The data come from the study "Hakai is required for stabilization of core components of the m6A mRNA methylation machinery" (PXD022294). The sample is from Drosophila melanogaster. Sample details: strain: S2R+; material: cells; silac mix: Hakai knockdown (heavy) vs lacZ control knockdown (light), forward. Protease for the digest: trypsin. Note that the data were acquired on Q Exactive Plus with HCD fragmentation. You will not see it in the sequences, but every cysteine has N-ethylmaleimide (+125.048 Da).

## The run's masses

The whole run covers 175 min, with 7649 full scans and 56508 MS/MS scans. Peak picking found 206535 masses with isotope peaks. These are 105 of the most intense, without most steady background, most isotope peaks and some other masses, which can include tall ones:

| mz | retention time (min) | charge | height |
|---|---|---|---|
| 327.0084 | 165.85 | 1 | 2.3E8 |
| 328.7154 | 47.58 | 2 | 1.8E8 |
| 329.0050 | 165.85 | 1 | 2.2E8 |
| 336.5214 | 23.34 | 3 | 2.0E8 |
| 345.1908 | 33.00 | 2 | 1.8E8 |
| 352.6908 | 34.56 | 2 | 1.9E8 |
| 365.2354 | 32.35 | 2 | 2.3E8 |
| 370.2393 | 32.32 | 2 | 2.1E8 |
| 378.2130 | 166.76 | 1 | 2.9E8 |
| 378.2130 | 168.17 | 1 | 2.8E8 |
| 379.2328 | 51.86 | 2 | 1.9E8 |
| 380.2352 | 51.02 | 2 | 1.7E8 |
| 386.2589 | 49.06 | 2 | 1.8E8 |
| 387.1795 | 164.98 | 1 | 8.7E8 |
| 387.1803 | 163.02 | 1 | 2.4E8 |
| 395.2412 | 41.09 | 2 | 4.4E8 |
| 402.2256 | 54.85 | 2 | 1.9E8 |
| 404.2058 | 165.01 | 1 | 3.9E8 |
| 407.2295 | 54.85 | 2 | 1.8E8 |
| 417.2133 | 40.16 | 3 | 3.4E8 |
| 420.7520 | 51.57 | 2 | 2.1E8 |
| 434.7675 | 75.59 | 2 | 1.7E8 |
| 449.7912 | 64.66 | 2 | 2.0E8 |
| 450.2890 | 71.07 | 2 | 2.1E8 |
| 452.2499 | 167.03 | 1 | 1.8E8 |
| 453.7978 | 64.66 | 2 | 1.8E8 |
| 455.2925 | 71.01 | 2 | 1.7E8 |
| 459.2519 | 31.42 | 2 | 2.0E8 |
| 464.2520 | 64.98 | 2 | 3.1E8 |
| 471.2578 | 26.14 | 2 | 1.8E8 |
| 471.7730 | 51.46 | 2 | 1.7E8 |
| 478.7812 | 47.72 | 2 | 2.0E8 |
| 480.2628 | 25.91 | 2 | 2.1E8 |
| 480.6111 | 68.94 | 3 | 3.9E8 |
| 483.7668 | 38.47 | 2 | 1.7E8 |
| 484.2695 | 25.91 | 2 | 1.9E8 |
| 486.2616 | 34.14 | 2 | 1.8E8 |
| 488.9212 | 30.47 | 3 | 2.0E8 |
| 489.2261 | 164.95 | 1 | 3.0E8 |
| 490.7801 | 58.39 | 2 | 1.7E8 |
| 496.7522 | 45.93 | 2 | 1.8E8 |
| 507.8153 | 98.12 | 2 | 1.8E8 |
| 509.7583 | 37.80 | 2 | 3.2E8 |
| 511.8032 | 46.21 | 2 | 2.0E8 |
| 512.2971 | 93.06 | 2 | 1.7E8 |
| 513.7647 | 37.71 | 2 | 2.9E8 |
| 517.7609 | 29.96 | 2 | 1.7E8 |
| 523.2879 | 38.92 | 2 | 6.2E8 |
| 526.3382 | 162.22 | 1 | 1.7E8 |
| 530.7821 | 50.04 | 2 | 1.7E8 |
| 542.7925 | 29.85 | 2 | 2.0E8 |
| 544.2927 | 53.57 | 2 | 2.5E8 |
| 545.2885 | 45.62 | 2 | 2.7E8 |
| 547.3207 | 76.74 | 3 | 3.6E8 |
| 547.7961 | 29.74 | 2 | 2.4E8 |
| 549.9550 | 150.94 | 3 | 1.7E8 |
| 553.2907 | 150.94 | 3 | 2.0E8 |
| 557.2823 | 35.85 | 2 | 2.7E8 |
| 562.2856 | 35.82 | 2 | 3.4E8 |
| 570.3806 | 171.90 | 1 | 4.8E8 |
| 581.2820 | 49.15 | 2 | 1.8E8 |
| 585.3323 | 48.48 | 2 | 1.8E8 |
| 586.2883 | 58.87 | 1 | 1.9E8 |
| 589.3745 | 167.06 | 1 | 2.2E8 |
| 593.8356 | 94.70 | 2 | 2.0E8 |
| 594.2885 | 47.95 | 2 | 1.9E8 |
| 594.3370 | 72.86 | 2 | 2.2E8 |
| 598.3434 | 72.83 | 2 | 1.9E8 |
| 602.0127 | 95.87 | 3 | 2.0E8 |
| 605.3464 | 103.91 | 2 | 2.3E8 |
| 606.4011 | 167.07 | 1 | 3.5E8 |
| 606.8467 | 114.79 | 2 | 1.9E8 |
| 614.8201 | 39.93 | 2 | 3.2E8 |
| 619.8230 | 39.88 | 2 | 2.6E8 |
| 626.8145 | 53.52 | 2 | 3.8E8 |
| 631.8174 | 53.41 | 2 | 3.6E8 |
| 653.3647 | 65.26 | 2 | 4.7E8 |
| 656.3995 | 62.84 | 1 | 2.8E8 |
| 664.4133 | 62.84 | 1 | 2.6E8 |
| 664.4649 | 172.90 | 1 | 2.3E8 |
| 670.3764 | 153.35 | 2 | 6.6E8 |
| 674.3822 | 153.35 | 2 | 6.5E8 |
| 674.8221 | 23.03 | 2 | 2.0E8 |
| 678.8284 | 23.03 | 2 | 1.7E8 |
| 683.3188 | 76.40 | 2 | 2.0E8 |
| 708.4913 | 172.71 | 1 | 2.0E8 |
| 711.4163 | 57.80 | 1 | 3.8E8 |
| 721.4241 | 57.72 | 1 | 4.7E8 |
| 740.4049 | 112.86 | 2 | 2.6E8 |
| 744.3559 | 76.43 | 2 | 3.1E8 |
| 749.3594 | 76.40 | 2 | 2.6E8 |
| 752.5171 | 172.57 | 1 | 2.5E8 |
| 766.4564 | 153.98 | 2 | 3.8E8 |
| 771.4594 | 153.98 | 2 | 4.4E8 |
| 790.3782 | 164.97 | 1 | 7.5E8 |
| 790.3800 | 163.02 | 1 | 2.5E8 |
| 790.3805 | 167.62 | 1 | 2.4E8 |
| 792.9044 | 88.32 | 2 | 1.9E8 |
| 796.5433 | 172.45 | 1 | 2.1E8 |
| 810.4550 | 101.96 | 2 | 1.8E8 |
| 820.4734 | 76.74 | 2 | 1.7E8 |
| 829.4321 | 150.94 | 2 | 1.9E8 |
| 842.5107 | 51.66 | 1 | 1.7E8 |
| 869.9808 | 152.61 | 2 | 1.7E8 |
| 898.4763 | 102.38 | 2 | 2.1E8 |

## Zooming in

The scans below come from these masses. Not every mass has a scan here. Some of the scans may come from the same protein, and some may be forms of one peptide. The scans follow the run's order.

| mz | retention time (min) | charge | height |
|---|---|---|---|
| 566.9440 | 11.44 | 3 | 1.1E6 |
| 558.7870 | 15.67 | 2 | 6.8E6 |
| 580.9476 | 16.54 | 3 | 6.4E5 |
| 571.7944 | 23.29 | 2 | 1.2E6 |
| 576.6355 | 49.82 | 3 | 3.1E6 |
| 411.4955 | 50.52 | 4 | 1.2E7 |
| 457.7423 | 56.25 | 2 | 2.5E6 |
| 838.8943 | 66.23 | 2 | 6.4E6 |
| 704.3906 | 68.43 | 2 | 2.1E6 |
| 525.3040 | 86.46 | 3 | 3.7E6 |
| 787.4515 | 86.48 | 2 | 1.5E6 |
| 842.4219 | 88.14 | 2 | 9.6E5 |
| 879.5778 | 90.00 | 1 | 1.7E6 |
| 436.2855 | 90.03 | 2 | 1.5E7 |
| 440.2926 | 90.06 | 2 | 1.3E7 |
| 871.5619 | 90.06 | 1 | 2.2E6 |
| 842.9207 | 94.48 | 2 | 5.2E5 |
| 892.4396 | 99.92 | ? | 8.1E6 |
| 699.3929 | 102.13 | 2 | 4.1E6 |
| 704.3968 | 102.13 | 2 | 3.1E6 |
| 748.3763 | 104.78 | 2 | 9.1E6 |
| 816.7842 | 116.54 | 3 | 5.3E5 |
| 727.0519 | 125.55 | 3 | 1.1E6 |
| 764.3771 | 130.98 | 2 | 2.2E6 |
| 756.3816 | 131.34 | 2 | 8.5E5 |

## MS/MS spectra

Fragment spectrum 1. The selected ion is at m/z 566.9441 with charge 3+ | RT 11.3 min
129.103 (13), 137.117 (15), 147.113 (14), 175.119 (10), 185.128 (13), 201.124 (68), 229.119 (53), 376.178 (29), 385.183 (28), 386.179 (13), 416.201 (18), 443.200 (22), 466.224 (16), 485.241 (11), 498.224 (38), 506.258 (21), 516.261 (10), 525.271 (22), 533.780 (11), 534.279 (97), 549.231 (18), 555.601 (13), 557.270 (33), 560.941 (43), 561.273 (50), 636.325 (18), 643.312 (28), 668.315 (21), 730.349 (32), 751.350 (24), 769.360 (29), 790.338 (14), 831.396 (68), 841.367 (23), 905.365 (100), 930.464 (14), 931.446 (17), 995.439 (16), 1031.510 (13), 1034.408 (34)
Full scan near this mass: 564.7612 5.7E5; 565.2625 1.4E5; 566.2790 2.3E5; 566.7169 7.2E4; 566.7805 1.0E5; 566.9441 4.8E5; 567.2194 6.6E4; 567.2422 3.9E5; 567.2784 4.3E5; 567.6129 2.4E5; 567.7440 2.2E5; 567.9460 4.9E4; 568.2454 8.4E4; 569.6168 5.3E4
Fragment annotation: 147.113 -> y1 +K, 506.258 -> y5, 643.312 -> y6 +H, 730.349 -> y7 +S, 831.396 -> y8 +T, 416.201 -> y8^2+, 930.464 -> y9 +V, 1031.510 -> y10 +T, 516.261 -> y10^2+, 386.179 -> b3 +RND, 443.200 -> b4 +G, 668.315 -> b6 +PQ, 769.360 -> b7 +T, 385.183 -> b7^2+, 485.241 -> b9^2+ +VT, 129.103 -> y1-H2O, 751.350 -> b7-H2O, 376.178 -> b7-H2O^2+, 560.941 -> p-H2O^3+, 561.273 -> p-NH3^3+, 201.124 -> internal-TV
Likeliest peptide: RNDGPQTVTSHGQSSK - almost certain, 99%
Source protein: Uncharacterized protein, isoform F (Dmel\CG42354, M9PHV4)

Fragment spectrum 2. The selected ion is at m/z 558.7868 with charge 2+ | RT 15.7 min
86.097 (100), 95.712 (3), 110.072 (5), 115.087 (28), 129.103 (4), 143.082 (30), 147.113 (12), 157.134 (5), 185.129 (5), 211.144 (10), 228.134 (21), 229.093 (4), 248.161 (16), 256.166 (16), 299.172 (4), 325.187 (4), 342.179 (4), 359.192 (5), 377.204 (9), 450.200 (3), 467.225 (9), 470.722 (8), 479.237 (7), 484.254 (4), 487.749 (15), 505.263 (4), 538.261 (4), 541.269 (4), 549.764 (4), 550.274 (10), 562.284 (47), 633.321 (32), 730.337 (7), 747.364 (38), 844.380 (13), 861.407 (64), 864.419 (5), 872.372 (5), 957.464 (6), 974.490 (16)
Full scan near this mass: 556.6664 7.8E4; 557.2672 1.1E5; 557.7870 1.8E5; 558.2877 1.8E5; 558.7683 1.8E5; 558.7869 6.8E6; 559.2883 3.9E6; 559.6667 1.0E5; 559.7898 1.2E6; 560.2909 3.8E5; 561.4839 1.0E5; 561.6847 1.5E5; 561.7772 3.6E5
Fragment annotation: 147.113 -> y1 +K, 248.161 -> y2 +T, 377.204 -> y3 +E, 505.263 -> y4 +Q, 562.284 -> y5 +G, 633.321 -> y6 +A, 747.364 -> y7 +N, 861.407 -> y8 +N, 974.490 -> y9 +L, 487.749 -> y9^2+, 143.082 -> b2 +AA, 256.166 -> b3 +L, 484.254 -> b5 +NN, 129.103 -> y1-H2O, 359.192 -> y3-H2O, 730.337 -> y7-NH3, 844.380 -> y8-NH3, 957.464 -> y9-NH3, 479.237 -> y9-NH3^2+, 467.225 -> b5-NH3, 538.261 -> b6-NH3, 115.087 -> a2, 550.274 -> p-NH3^2+, 157.134 -> internal-AL-CO, 185.129 -> internal-AL, 228.134 -> internal-LN, 229.093 -> internal-NN, 299.172 -> internal-ALN, 342.179 -> internal-LNN, 86.097 -> Imm-L/I
Likeliest peptide: AALNNAGQETK - almost certain, 99%
Source protein: Probable methylcrotonoyl-CoA carboxylase beta chain, mitochondrial (Mccc2, Q9V9A7)

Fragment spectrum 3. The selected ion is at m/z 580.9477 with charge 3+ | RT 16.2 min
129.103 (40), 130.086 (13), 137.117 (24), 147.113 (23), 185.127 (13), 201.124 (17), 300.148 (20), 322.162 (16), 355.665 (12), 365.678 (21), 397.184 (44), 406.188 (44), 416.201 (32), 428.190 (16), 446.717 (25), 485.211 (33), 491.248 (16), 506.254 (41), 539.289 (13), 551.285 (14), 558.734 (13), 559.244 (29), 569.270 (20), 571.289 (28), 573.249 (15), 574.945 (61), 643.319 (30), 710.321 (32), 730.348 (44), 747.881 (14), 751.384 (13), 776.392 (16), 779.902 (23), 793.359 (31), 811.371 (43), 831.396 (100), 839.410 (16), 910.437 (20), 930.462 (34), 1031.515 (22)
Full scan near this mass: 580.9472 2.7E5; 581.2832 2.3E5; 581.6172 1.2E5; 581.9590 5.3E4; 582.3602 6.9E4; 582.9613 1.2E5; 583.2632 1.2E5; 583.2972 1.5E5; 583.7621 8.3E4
Relative to scan 1, the neutral mass is about 42.01 Da heavier. Shared peaks include scan 1's y1, y5, y6, y7, y8, y8^2+, y9 and y10. Shifted by that mass, divided by the ion's charge: that scan's b3 to 428.190, b4 to 485.211, b6 to 710.321, b7 to 811.371, b7^2+ to 406.188.
Fragment annotation: 147.113 -> y1 +K, 506.254 -> y5, 643.319 -> y6 +H, 322.162 -> y6^2+, 730.348 -> y7 +S, 365.678 -> y7^2+, 831.396 -> y8 +T, 416.201 -> y8^2+, 930.462 -> y9 +V, 1031.515 -> y10 +T, 428.190 -> b3 +(+42.01)-RND, 485.211 -> b4 +G, 710.321 -> b6 +PQ, 355.665 -> b6^2+, 811.371 -> b7 +T, 406.188 -> b7^2+, 910.437 -> b8 +V, 129.103 -> y1-H2O, 130.086 -> y1-NH3, 571.289 -> y11-H2O^2+, 793.359 -> b7-H2O, 397.184 -> b7-H2O^2+, 446.717 -> b8-H2O^2+, 574.945 -> p-H2O^3+, 201.124 -> internal-TV
Likeliest peptide: (+42.01)-RNDGPQTVTSHGQSSK - highly likely, 85%; else something else - less likely, 15%
Source protein: Uncharacterized protein, isoform F (Dmel\CG42354, M9PHV4)

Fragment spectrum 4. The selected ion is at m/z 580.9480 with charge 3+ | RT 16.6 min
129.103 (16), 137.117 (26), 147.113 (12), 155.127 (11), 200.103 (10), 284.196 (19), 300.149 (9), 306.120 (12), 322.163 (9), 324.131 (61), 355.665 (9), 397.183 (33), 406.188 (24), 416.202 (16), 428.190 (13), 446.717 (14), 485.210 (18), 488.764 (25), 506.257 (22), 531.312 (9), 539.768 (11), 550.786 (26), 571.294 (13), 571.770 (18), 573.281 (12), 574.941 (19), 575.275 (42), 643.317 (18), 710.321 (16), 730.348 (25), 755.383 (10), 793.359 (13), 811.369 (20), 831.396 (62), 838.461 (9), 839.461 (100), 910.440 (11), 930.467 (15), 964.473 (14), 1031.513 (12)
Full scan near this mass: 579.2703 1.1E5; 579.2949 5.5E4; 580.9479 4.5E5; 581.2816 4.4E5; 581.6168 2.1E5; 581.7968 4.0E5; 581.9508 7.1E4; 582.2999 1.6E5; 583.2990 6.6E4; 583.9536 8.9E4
The same precursor as scan 3 and at about the same time. Shared peaks include scan 3's y5, y6, y6^2+, y7, y8, y8^2+, y9 and y10.
Fragment annotation: 147.113 -> y1 +K, 506.257 -> y5, 643.317 -> y6 +H, 322.163 -> y6^2+, 730.348 -> y7 +S, 831.396 -> y8 +T, 416.202 -> y8^2+, 930.467 -> y9 +V, 1031.513 -> y10 +T, 428.190 -> b3 +(+42.01)-RND, 485.210 -> b4 +G, 710.321 -> b6 +PQ, 355.665 -> b6^2+, 811.369 -> b7 +T, 406.188 -> b7^2+, 910.440 -> b8 +V, 129.103 -> y1-H2O, 793.359 -> b7-H2O, 397.183 -> b7-H2O^2+, 446.717 -> b8-H2O^2+, 574.941 -> p-H2O^3+, 575.275 -> p-NH3^3+
Likeliest peptide: (+42.01)-RNDGPQTVTSHGQSSK - more likely than not, 75%; else something else - less likely, 25%
Source protein: Uncharacterized protein, isoform F (Dmel\CG42354, M9PHV4), if the peptide is right

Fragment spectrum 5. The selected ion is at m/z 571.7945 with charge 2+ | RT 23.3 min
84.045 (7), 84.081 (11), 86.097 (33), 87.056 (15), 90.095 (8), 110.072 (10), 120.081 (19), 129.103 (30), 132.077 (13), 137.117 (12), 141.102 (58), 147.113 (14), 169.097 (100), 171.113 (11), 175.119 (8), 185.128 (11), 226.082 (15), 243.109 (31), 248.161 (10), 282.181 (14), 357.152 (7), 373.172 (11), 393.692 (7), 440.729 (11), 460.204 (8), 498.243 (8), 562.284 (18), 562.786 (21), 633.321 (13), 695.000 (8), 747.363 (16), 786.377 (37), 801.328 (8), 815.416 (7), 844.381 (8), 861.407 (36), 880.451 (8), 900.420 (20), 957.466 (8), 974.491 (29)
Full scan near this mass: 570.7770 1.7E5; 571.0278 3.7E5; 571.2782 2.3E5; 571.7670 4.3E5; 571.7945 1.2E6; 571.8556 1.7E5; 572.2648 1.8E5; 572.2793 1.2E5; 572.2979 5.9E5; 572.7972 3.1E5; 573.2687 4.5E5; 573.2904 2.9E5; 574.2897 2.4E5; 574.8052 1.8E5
Compared with scan 2, the neutral mass is about 26.02 Da heavier. Recurring here: scan 2's y1, y2, y5, y6, y7, y8 and y9. Moved by the same mass: that scan's b2 to 169.097, b3 to 282.181.
Fragment annotation: 147.113 -> y1 +K, 248.161 -> y2 +T, 562.284 -> y5 +GQE, 633.321 -> y6 +A, 747.363 -> y7 +N, 861.407 -> y8 +N, 974.491 -> y9 +L, 169.097 -> b2 +(+26.02)-AA, 282.181 -> b3 +L, 129.103 -> y1-H2O, 844.381 -> y8-NH3, 957.466 -> y9-NH3, 141.102 -> a2, 562.786 -> p-H2O^2+, 185.128 -> internal-AL, 243.109 -> internal-NAG, 357.152 -> internal-NNAG, 84.045 -> Imm-E-H2O, 84.081 -> Imm-K-NH3, 86.097 -> Imm-L/I, 87.056 -> Imm-N
Likeliest peptide: (+26.02)-AALNNAGQETK - highly likely, 85%; else something else - less likely, 15%
Source protein: Probable methylcrotonoyl-CoA carboxylase beta chain, mitochondrial (Mccc2, Q9V9A7)

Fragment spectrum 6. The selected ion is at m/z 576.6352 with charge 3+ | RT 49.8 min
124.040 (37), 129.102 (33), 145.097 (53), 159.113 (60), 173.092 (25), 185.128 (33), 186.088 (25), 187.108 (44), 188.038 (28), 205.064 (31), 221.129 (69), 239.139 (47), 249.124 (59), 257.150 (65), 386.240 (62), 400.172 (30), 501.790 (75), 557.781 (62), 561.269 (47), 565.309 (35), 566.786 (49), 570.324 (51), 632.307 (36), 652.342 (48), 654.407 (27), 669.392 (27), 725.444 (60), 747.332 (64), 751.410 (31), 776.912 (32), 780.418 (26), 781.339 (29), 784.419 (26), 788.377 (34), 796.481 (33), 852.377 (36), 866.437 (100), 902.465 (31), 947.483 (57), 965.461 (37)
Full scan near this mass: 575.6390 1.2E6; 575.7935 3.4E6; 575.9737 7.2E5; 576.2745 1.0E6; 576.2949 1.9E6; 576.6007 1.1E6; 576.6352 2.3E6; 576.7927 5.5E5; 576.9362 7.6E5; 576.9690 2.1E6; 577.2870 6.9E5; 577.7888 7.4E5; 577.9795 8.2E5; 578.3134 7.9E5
Fragment annotation: 185.128 -> y1 +R(+10.01), 561.269 -> y4 +TM(+15.99)Q, 632.307 -> y5 +A, 747.332 -> y6 +D, 654.407 -> b5, 725.444 -> b6 +A, 796.481 -> b7 +A
Likeliest peptide: K(+8.01)LQYLAAGQDATM(+15.99)QR(+10.01) - almost certain, 99%
Source protein: Uncharacterized protein, isoform F (Dmel\CG42354, M9PHV4)

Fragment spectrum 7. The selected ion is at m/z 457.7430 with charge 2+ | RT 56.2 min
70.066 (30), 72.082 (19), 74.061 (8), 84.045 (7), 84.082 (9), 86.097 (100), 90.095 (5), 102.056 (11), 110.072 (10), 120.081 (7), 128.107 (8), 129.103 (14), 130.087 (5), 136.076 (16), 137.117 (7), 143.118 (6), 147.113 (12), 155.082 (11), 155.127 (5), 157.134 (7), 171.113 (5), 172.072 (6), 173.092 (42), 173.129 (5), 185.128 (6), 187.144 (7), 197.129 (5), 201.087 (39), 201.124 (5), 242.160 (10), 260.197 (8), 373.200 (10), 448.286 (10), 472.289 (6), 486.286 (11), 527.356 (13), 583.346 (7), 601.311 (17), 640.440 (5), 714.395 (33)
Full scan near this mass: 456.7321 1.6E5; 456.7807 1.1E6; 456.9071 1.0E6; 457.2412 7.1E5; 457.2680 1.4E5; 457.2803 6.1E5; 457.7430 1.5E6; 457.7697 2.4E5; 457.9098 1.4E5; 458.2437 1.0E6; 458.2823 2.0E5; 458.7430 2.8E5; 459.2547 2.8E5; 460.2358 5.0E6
Fragment annotation: 155.127 -> y1 +K(+8.01), 242.160 -> y2 +S, 373.200 -> y3 +M, 486.286 -> y4 +I, 601.311 -> y5 +D, 714.395 -> y6 +I, 201.087 -> b2 +AE, 137.117 -> y1-H2O, 173.092 -> a2, 84.045 -> Imm-E-H2O, 86.097 -> Imm-L/I, 102.056 -> Imm-E
Likeliest peptide: AEIDIMSK(+8.01) - almost certain, 99%
Source protein: Uncharacterized protein, isoform F (Dmel\CG42354, M9PHV4)

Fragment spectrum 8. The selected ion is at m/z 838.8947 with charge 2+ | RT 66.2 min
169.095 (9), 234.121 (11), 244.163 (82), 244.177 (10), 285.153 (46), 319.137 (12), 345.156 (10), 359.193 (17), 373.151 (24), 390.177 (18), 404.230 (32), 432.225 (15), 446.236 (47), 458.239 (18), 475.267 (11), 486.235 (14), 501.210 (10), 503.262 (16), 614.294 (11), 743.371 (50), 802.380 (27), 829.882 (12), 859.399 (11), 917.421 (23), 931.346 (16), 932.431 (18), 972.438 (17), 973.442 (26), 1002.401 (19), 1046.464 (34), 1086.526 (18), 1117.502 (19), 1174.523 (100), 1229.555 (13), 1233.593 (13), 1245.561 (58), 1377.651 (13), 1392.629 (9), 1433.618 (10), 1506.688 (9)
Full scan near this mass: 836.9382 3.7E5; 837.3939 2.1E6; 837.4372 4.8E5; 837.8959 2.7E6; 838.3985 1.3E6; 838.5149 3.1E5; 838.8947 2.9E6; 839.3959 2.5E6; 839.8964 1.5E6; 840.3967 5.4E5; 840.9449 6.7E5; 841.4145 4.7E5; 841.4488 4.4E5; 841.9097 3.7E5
Fragment annotation: 244.163 -> y2 +PK, 359.193 -> y3 +D, 917.421 -> y8, 1046.464 -> y9 +E, 1117.502 -> y10 +A, 1174.523 -> y11 +G, 1245.561 -> y12 +A, 1392.629 -> y13 +F, 285.153 -> b3 +LGN, 432.225 -> b4 +F, 503.262 -> b5 +A, 1433.618 -> b14, 486.235 -> b5-NH3, 614.294 -> b7-NH3, 404.230 -> a4, 475.267 -> a5, 829.882 -> p-H2O^2+, 390.177 -> internal-GNFA
Likeliest peptide: LGNFAGAEDTENVDPK - almost certain, 99%
Source protein: Uncharacterized protein, isoform F (Dmel\CG42354, M9PHV4)

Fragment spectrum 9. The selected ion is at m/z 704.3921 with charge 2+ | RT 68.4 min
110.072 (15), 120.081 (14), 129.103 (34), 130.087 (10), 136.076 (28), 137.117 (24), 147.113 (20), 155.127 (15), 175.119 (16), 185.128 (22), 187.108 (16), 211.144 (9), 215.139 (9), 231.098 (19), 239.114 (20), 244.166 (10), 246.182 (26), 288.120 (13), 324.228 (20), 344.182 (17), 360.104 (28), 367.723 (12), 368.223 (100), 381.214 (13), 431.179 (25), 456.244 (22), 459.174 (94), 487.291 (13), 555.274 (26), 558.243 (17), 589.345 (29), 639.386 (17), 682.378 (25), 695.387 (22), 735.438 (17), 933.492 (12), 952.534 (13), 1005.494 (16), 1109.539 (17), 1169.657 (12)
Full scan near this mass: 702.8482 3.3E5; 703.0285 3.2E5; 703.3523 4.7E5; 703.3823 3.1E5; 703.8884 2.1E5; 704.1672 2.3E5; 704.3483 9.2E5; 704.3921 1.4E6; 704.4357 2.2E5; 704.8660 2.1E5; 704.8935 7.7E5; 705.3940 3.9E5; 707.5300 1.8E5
Fragment annotation: 185.128 -> y1 +R(+10.01), 456.244 -> y4 +PSS, 735.438 -> y6 +LR(+10.01), 368.223 -> y6^2+, 589.345 -> y10^2+, 231.098 -> b2 +TE, 344.182 -> b3 +L, 952.534 -> b8, 695.387 -> p-H2O^2+
Likeliest peptide: TELLTDLR(+10.01)PSSR(+10.01) - about even, 60%; else something else - about even, 40%
Source protein: Uncharacterized protein, isoform F (Dmel\CG42354, M9PHV4), if the peptide is right

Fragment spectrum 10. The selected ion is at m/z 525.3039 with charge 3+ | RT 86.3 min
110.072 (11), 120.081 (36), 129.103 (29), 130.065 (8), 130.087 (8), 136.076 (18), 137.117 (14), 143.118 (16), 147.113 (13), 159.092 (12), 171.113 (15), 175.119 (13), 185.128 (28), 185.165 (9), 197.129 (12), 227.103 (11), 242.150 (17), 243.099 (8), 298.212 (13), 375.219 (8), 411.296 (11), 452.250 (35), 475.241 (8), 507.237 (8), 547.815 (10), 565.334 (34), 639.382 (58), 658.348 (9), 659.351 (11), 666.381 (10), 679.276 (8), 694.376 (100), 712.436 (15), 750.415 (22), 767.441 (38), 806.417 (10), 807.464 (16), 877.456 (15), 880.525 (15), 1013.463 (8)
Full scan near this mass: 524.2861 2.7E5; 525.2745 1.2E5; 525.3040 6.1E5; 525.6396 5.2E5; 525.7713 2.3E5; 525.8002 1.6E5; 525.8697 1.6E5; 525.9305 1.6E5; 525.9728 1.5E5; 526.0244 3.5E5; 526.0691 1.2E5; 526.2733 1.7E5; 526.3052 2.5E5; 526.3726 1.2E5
Fragment annotation: 185.128 -> y1 +R(+10.01), 298.212 -> y2 +L, 411.296 -> y3 +L, 639.382 -> y5 +NN, 767.441 -> y6 +Q, 880.525 -> y7 +L, 452.250 -> b4, 565.334 -> b5 +L, 694.376 -> b6 +E, 807.464 -> b7 +L, 750.415 -> y6-NH3, 666.381 -> a6, 242.150 -> internal-LQ
Likeliest peptide: R(+10.01)VGELELQNNLLR(+10.01) - almost certain, 99%
Source protein: Uncharacterized protein, isoform F (Dmel\CG42354, M9PHV4)

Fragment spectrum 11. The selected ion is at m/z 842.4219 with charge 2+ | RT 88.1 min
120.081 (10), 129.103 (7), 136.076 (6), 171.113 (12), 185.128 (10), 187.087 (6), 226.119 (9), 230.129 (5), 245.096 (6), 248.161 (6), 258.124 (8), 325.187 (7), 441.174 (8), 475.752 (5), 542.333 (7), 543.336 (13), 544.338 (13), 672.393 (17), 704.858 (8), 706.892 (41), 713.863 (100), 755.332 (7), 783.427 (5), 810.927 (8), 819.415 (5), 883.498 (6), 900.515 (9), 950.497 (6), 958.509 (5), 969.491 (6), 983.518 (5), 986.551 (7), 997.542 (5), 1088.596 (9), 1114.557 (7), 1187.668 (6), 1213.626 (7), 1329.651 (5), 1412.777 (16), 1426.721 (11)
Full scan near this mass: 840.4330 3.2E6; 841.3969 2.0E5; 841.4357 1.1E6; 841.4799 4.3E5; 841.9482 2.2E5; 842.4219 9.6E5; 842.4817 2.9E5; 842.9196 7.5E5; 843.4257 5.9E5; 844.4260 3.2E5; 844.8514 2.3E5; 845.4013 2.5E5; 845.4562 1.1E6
Fragment annotation: 248.161 -> y2 +TK, 672.393 -> y6, 986.551 -> y9 +SVQ, 1426.721 -> y14, 713.863 -> y14^2+, 258.124 -> b2 +AW, 129.103 -> y1-H2O, 783.427 -> y7-NH3, 704.858 -> y14-H2O^2+, 230.129 -> a2, 325.187 -> internal-VQP, 441.174 -> internal-PGNGD
Likeliest peptide: AWPGNGDSVQPVDITK - highly likely, 90%
Source protein: Uncharacterized protein, isoform F (Dmel\CG42354, M9PHV4)

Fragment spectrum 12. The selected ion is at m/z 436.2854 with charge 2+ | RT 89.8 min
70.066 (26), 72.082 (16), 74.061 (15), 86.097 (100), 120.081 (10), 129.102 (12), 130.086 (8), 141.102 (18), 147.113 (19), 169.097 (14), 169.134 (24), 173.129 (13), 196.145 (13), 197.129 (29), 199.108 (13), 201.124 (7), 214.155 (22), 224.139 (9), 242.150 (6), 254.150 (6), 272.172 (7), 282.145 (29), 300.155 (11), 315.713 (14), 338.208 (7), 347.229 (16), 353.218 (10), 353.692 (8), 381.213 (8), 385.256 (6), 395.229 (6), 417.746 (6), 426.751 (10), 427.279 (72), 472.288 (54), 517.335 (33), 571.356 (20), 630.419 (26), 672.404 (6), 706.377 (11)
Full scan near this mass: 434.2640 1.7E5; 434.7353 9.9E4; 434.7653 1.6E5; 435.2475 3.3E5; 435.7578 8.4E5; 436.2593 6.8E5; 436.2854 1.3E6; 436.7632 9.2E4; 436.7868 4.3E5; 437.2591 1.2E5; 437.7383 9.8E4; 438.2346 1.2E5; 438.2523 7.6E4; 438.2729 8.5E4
Fragment annotation: 147.113 -> y1 +K, 347.229 -> y3 +SL, 517.335 -> y5 +GL, 630.419 -> y6 +L, 315.713 -> y6^2+, 242.150 -> b2 +QI, 129.102 -> y1-H2O, 130.086 -> y1-NH3, 224.139 -> b2-H2O, 338.208 -> b3-NH3, 395.229 -> b4-NH3, 214.155 -> a2, 427.279 -> p-H2O^2+, 173.129 -> internal-LS-CO, 201.124 -> internal-LS, 86.097 -> Imm-L/I
Likeliest peptide: QILGLSLK - highly likely, 90%
Source protein: Probable methylcrotonoyl-CoA carboxylase beta chain, mitochondrial (Mccc2, Q9V9A7)

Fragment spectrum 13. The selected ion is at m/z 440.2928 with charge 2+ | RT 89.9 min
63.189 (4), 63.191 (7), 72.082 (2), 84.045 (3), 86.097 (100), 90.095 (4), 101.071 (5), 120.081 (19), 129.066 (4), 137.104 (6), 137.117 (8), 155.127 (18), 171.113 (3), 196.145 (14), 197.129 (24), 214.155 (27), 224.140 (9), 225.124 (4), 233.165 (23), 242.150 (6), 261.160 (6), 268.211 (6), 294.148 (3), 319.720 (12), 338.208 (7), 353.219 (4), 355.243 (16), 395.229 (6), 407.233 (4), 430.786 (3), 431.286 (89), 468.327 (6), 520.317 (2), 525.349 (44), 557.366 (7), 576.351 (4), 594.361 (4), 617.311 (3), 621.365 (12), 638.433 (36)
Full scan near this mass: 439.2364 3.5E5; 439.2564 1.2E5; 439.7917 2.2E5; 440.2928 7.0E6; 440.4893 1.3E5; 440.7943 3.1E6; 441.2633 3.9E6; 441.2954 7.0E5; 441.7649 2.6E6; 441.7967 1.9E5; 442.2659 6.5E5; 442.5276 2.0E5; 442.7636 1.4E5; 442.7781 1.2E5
Relative to scan 12, this peptide measures about 8.01 Da heavier. Shared peaks include that scan's b2. Moved by the same mass, divided by the ion's charge: scan 12's y1 to 155.127, y3 to 355.243, y6 to 638.433, y6^2+ to 319.720.
Fragment annotation: 155.127 -> y1 +K(+8.01), 268.211 -> y2 +L, 355.243 -> y3 +S, 468.327 -> y4 +L, 638.433 -> y6 +LG, 319.720 -> y6^2+, 242.150 -> b2 +QI, 137.117 -> y1-H2O, 224.140 -> b2-H2O, 225.124 -> b2-NH3, 338.208 -> b3-NH3, 395.229 -> b4-NH3, 594.361 -> b6-H2O, 101.071 -> a1, 214.155 -> a2, 431.286 -> p-H2O^2+, 171.113 -> internal-LG, 84.045 -> Imm-Q-NH3, 86.097 -> Imm-L/I
Likeliest peptide: QILGLSLK(+8.01) - almost certain, 99%
Source protein: Probable methylcrotonoyl-CoA carboxylase beta chain, mitochondrial (Mccc2, Q9V9A7)

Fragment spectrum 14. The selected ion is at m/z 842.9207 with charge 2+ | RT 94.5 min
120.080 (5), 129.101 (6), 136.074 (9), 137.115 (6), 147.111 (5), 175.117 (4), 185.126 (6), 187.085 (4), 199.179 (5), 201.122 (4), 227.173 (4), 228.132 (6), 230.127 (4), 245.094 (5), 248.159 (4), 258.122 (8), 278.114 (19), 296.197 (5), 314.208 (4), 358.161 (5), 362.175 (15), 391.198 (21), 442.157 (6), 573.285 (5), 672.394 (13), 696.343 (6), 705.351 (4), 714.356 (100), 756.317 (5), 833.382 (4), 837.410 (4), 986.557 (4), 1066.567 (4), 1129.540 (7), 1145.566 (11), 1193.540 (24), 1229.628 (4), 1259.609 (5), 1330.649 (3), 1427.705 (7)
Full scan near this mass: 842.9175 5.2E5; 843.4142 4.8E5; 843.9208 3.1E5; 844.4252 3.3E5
Relative to scan 11, the neutral mass is about 1.00 Da heavier. The peaks in common include scan 11's b2, y2, y6 and y9. Shifted by that mass, divided by the ion's charge: that scan's y14 to 1427.705, y14^2+ to 714.356.
Fragment annotation: 147.111 -> y1 +K, 248.159 -> y2 +T, 672.394 -> y6, 986.557 -> y9 +SVQ, 1330.649 -> y13, 1427.705 -> y14 +P, 714.356 -> y14^2+, 258.122 -> b2 +AW, 129.101 -> y1-H2O, 705.351 -> y14-H2O^2+, 230.127 -> a2, 228.132 -> internal-VQ, 442.157 -> internal-PGN(+0.98)GD
Likeliest peptide: AWPGN(+0.98)GDSVQPVDITK - about even, 55%; else something else - about even, 45%
Source protein: Uncharacterized protein, isoform F (Dmel\CG42354, M9PHV4), if the peptide is right

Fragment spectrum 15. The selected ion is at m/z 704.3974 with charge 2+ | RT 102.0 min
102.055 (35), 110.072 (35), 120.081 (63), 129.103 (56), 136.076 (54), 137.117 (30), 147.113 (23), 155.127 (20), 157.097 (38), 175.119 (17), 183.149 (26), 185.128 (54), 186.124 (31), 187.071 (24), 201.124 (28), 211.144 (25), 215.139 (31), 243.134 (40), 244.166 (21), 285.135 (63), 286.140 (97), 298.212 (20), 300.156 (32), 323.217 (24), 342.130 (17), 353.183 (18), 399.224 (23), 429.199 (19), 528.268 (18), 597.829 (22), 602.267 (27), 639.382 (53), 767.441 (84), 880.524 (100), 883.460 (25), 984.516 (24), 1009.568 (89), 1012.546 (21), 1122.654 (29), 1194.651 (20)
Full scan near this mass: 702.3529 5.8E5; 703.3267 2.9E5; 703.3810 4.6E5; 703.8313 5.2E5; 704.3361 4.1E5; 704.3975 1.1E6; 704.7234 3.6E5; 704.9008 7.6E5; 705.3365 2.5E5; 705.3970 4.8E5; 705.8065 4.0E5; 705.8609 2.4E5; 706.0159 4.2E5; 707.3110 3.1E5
Compared with scan 10, this peptide measures about 166.11 Da lighter. Recurring here: that scan's y1, y2, y5, y6 and y7. Shifted by that mass: that scan's b4 to 286.140 (b3 here), b5 to 399.224 (b4 here), b6 to 528.268 (b5 here).
Fragment annotation: 185.128 -> y1 +R(+10.01), 298.212 -> y2 +L, 639.382 -> y5 +NNL, 767.441 -> y6 +Q, 880.524 -> y7 +L, 1009.568 -> y8 +E, 1122.654 -> y9 +L, 157.097 -> b2 +VG, 286.140 -> b3 +E, 399.224 -> b4 +L, 528.268 -> b5 +E, 883.460 -> b8 +LQN, 129.103 -> a2, 187.071 -> internal-GE, 215.139 -> internal-EL-CO, 243.134 -> internal-EL, 300.156 -> internal-GEL, 429.199 -> internal-GELE, 102.055 -> Imm-E
Likeliest peptide: VGELELQNNLLR(+10.01) - almost certain, 99%
Source protein: Uncharacterized protein, isoform F (Dmel\CG42354, M9PHV4)

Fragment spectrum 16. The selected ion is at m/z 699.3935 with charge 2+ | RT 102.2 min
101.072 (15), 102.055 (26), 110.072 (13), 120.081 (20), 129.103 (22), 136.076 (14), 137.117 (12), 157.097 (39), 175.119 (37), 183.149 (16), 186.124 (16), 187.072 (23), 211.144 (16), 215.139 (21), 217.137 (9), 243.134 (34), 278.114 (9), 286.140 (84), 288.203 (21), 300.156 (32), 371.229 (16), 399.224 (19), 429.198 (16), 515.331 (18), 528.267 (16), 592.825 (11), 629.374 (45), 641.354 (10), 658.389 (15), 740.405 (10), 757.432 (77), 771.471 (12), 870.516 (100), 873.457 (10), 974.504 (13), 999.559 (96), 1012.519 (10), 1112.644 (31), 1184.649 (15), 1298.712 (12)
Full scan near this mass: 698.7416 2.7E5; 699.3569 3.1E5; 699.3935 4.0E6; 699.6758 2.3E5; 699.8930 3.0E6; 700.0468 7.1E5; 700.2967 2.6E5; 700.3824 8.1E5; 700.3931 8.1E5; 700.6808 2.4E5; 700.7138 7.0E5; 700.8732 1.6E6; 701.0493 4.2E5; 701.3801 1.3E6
Compared with scan 15, this peptide measures about 10.01 Da lighter. Recurring here: that scan's b2, b3, b4 and b5. Shifted by that mass: scan 15's y1 to 175.119, y2 to 288.203, y5 to 629.374, y6 to 757.432, y7 to 870.516.
Fragment annotation: 175.119 -> y1 +R, 288.203 -> y2 +L, 515.331 -> y4 +NL, 629.374 -> y5 +N, 757.432 -> y6 +Q, 870.516 -> y7 +L, 999.559 -> y8 +E, 1112.644 -> y9 +L, 1298.712 -> y11 +GE, 157.097 -> b2 +VG, 286.140 -> b3 +E, 399.224 -> b4 +L, 528.267 -> b5 +E, 641.354 -> b6 +L, 740.405 -> y6-NH3, 129.103 -> a2, 371.229 -> a4, 187.072 -> internal-GE, 215.139 -> internal-EL-CO, 243.134 -> internal-EL, 300.156 -> internal-GEL, 429.198 -> internal-GELE, 101.072 -> Imm-Q, 102.055 -> Imm-E
Likeliest peptide: VGELELQNNLLR - almost certain, 99%
Source protein: Uncharacterized protein, isoform F (Dmel\CG42354, M9PHV4)

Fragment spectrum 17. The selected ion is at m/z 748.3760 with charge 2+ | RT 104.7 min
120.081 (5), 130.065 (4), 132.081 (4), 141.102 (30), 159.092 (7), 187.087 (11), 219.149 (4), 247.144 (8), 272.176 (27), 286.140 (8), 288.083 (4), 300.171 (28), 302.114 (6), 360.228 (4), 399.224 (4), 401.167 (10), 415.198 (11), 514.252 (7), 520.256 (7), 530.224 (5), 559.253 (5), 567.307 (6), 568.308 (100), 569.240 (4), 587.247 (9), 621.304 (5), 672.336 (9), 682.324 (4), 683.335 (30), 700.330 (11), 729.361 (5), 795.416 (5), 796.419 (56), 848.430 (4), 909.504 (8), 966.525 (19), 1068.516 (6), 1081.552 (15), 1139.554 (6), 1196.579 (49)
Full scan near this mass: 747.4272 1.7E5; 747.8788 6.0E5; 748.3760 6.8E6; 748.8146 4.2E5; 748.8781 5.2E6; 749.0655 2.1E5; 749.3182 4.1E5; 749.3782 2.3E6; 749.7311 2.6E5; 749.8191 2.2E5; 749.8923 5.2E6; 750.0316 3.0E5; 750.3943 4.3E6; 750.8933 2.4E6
Fragment annotation: 568.308 -> y5, 683.335 -> y6 +D, 796.419 -> y7 +I, 909.504 -> y8 +I, 966.525 -> y9 +G, 1081.552 -> y10 +D, 1196.579 -> y11 +D, 300.171 -> b2 +LW, 415.198 -> b3 +D, 530.224 -> b4 +D, 587.247 -> b5 +G, 700.330 -> b6 +I, 569.240 -> b5-H2O, 682.324 -> b6-H2O, 272.176 -> a2, 559.253 -> a5, 672.336 -> a6, 286.140 -> internal-DGI, 288.083 -> internal-DDG, 302.114 -> internal-WD, 399.224 -> internal-DGII, 401.167 -> internal-DDGI, 159.092 -> Imm-W
Likeliest peptide: LWDDGIIDPANTR(+10.01) - almost certain, 99%
Source protein: Probable methylcrotonoyl-CoA carboxylase beta chain, mitochondrial (Mccc2, Q9V9A7)

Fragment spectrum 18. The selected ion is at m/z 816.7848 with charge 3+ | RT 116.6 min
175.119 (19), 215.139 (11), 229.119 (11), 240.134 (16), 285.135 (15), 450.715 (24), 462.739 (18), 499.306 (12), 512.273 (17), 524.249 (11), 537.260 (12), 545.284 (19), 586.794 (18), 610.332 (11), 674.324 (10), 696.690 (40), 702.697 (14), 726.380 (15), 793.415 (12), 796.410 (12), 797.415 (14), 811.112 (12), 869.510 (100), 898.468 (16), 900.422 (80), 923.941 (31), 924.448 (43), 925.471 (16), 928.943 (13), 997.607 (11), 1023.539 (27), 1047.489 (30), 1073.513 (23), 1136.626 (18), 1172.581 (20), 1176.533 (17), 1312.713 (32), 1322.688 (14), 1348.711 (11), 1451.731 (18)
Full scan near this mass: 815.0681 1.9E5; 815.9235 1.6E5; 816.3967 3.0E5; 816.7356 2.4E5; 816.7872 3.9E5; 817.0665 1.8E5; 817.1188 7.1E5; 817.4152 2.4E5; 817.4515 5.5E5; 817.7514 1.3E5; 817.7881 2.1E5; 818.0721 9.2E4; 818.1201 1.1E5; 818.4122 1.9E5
Fragment annotation: 175.119 -> y1 +R, 869.510 -> y7, 997.607 -> y8 +K, 499.306 -> y8^2+, 1312.713 -> y11 +GEE, 610.332 -> b5, 796.410 -> b6 +W, 462.739 -> b7^2+ +Q, 1023.539 -> b8 +V, 512.273 -> b8^2+, 1136.626 -> b9 +L, 1322.688 -> b11 +GE, 1451.731 -> b12 +E, 811.112 -> p-NH3^3+
Likeliest peptide: LRNPEWQVLGEEKPLIELER - highly likely, 90%
Source protein: Uncharacterized protein, isoform F (Dmel\CG42354, M9PHV4)

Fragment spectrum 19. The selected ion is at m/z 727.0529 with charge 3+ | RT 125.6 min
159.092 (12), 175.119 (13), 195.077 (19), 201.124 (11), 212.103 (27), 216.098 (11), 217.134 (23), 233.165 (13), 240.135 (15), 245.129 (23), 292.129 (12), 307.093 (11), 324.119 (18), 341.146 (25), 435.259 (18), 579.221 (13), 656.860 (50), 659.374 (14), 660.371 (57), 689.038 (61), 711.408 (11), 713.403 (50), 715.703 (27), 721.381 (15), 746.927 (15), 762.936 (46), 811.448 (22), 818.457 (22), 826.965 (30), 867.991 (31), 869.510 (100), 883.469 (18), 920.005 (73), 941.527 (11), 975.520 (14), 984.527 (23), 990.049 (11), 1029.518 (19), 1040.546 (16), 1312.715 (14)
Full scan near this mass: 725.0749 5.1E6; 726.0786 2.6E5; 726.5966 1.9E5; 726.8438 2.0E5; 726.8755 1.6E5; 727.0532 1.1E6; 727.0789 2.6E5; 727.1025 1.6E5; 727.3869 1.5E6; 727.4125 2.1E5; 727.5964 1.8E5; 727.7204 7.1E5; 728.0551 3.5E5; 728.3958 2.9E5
Compared with scan 18, this peptide measures about 269.20 Da lighter. The peaks in common include scan 18's y1, y7 and y11.
Fragment annotation: 175.119 -> y1 +R, 659.374 -> y5, 869.510 -> y7 +PL, 435.259 -> y7^2+, 1312.715 -> y11, 656.860 -> y11^2+, 713.403 -> y12^2+ +L, 762.936 -> y13^2+ +V, 826.965 -> y14^2+ +Q, 920.005 -> y15^2+ +W, 984.527 -> y16^2+ +E, 689.038 -> y17^3+ +P, 212.103 -> b2 +NP, 341.146 -> b3 +E, 818.457 -> y14-NH3^2+, 975.520 -> y16-H2O^2+, 195.077 -> b2-NH3, 324.119 -> b3-NH3, 721.381 -> p-NH3^3+, 159.092 -> Imm-W
Likeliest peptide: NPEWQVLGEEKPLIELER - almost certain, 99%
Source protein: Uncharacterized protein, isoform F (Dmel\CG42354, M9PHV4)

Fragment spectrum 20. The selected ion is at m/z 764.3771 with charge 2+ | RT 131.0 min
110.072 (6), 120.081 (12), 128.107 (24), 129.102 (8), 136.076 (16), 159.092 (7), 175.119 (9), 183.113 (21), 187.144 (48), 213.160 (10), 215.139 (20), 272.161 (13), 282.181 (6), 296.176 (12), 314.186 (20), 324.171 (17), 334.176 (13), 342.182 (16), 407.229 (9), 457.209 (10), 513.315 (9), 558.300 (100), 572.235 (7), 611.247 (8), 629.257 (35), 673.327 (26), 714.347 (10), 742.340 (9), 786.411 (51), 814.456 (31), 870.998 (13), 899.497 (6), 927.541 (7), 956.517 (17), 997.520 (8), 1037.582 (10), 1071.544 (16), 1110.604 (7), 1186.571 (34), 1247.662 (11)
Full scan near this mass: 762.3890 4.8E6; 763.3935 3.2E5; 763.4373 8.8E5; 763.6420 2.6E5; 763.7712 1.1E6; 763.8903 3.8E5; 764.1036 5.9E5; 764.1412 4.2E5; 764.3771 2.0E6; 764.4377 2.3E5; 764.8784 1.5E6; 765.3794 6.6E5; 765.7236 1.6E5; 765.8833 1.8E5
Fragment annotation: 175.119 -> y1 +R, 558.300 -> y5, 673.327 -> y6 +D, 786.411 -> y7 +I, 899.497 -> y8 +I, 956.517 -> y9 +G, 1071.544 -> y10 +D, 1186.571 -> y11 +D, 342.182 -> b2 +(+42.01)-LW, 457.209 -> b3 +D, 572.235 -> b4 +D, 629.257 -> b5 +G, 742.340 -> b6 +I, 324.171 -> b2-H2O, 611.247 -> b5-H2O, 128.107 -> a1, 314.186 -> a2, 714.347 -> a6, 159.092 -> Imm-W
Likeliest peptide: (+42.01)-LWDDGIIDPANTR - highly likely, 90%
Source protein: Probable methylcrotonoyl-CoA carboxylase beta chain, mitochondrial (Mccc2, Q9V9A7)

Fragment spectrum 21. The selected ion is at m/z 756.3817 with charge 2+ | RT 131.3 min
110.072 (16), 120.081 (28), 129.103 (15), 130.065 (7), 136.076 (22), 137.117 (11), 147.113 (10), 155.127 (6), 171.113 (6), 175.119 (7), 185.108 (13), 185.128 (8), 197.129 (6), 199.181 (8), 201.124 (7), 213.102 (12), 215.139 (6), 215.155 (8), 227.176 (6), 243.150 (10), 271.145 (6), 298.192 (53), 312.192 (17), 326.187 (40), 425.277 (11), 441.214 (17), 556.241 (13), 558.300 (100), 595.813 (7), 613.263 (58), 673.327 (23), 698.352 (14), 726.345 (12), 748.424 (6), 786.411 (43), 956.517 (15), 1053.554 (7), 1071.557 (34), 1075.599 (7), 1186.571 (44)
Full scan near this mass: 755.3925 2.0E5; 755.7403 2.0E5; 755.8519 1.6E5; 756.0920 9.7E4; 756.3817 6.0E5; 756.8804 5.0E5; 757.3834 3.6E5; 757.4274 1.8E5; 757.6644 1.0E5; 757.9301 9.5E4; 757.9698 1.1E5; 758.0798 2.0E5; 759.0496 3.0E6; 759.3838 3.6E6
Compared with scan 20, the neutral mass is about 15.99 Da lighter. Recurring here: scan 20's y1, y5, y6, y7, y9 and y11. Shifted by that mass: that scan's b2 to 326.187, b3 to 441.214, b4 to 556.241, b5 to 613.263, b6 to 726.345.
Fragment annotation: 175.119 -> y1 +R, 558.300 -> y5, 673.327 -> y6 +D, 786.411 -> y7 +I, 956.517 -> y9 +GI, 1186.571 -> y11 +DD, 326.187 -> b2 +(+26.02)-LW, 441.214 -> b3 +D, 556.241 -> b4 +D, 613.263 -> b5 +G, 726.345 -> b6 +I, 298.192 -> a2, 698.352 -> a6, 171.113 -> internal-GI, 199.181 -> internal-II-CO, 227.176 -> internal-II
Likeliest peptide: (+26.02)-LWDDGIIDPANTR - highly likely, 90%
Source protein: Probable methylcrotonoyl-CoA carboxylase beta chain, mitochondrial (Mccc2, Q9V9A7)

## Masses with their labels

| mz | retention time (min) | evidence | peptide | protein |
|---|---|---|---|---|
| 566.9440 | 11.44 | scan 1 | RNDGPQTVTSHGQSSK | Uncharacterized protein, isoform F (M9PHV4) |
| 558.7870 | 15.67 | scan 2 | AALNNAGQETK | Mccc2 |
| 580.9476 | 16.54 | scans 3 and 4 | (+42.01)-RNDGPQTVTSHGQSSK | Uncharacterized protein, isoform F (M9PHV4) |
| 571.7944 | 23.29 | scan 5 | (+26.02)-AALNNAGQETK | Mccc2 |
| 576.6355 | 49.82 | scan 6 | K(+8.01)LQYLAAGQDATM(+15.99)QR(+10.01) | Uncharacterized protein, isoform F (M9PHV4) |
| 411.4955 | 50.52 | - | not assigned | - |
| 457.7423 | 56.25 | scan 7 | AEIDIMSK(+8.01) | Uncharacterized protein, isoform F (M9PHV4) |
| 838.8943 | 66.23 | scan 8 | LGNFAGAEDTENVDPK | Uncharacterized protein, isoform F (M9PHV4) |
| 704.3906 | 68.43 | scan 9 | TELLTDLR(+10.01)PSSR(+10.01) (uncertain) | Uncharacterized protein, isoform F (M9PHV4), if the peptide is right |
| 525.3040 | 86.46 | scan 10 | R(+10.01)VGELELQNNLLR(+10.01) | Uncharacterized protein, isoform F (M9PHV4) |
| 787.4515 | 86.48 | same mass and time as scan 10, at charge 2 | R(+10.01)VGELELQNNLLR(+10.01) | Uncharacterized protein, isoform F (M9PHV4) |
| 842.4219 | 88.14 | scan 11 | AWPGNGDSVQPVDITK | Uncharacterized protein, isoform F (M9PHV4) |
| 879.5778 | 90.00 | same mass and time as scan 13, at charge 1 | QILGLSLK(+8.01) | Mccc2 |
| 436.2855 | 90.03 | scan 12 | QILGLSLK | Mccc2 |
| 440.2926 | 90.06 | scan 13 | QILGLSLK(+8.01) | Mccc2 |
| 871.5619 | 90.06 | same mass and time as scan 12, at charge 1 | QILGLSLK | Mccc2 |
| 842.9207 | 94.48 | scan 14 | AWPGN(+0.98)GDSVQPVDITK (uncertain) | Uncharacterized protein, isoform F (M9PHV4), if the peptide is right |
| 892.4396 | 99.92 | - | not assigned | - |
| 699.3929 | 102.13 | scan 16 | VGELELQNNLLR | Uncharacterized protein, isoform F (M9PHV4) |
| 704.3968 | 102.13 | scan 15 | VGELELQNNLLR(+10.01) | Uncharacterized protein, isoform F (M9PHV4) |
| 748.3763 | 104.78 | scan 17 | LWDDGIIDPANTR(+10.01) | Mccc2 |
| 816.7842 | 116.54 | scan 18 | LRNPEWQVLGEEKPLIELER | Uncharacterized protein, isoform F (M9PHV4) |
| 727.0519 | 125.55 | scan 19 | NPEWQVLGEEKPLIELER | Uncharacterized protein, isoform F (M9PHV4) |
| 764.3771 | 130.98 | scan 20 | (+42.01)-LWDDGIIDPANTR | Mccc2 |
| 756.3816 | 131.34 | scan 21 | (+26.02)-LWDDGIIDPANTR | Mccc2 |

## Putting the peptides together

- Scans 1, 3, 6, 7, 8, 10, 11, 15, 16, 18 and 19: 9 peptides of Uncharacterized protein, isoform F (Dmel\CG42354, M9PHV4). These scans cover residues 194-249, 262-277, 336-351 and 357-372 of its 503 residues. Scans 4, 9 and 14 may belong here too.
- Scans 2, 5, 12, 13, 17, 20 and 21: 3 peptides of Probable methylcrotonoyl-CoA carboxylase beta chain, mitochondrial (Mccc2, Q9V9A7). These scans cover residues 541-572 of its 578 residues.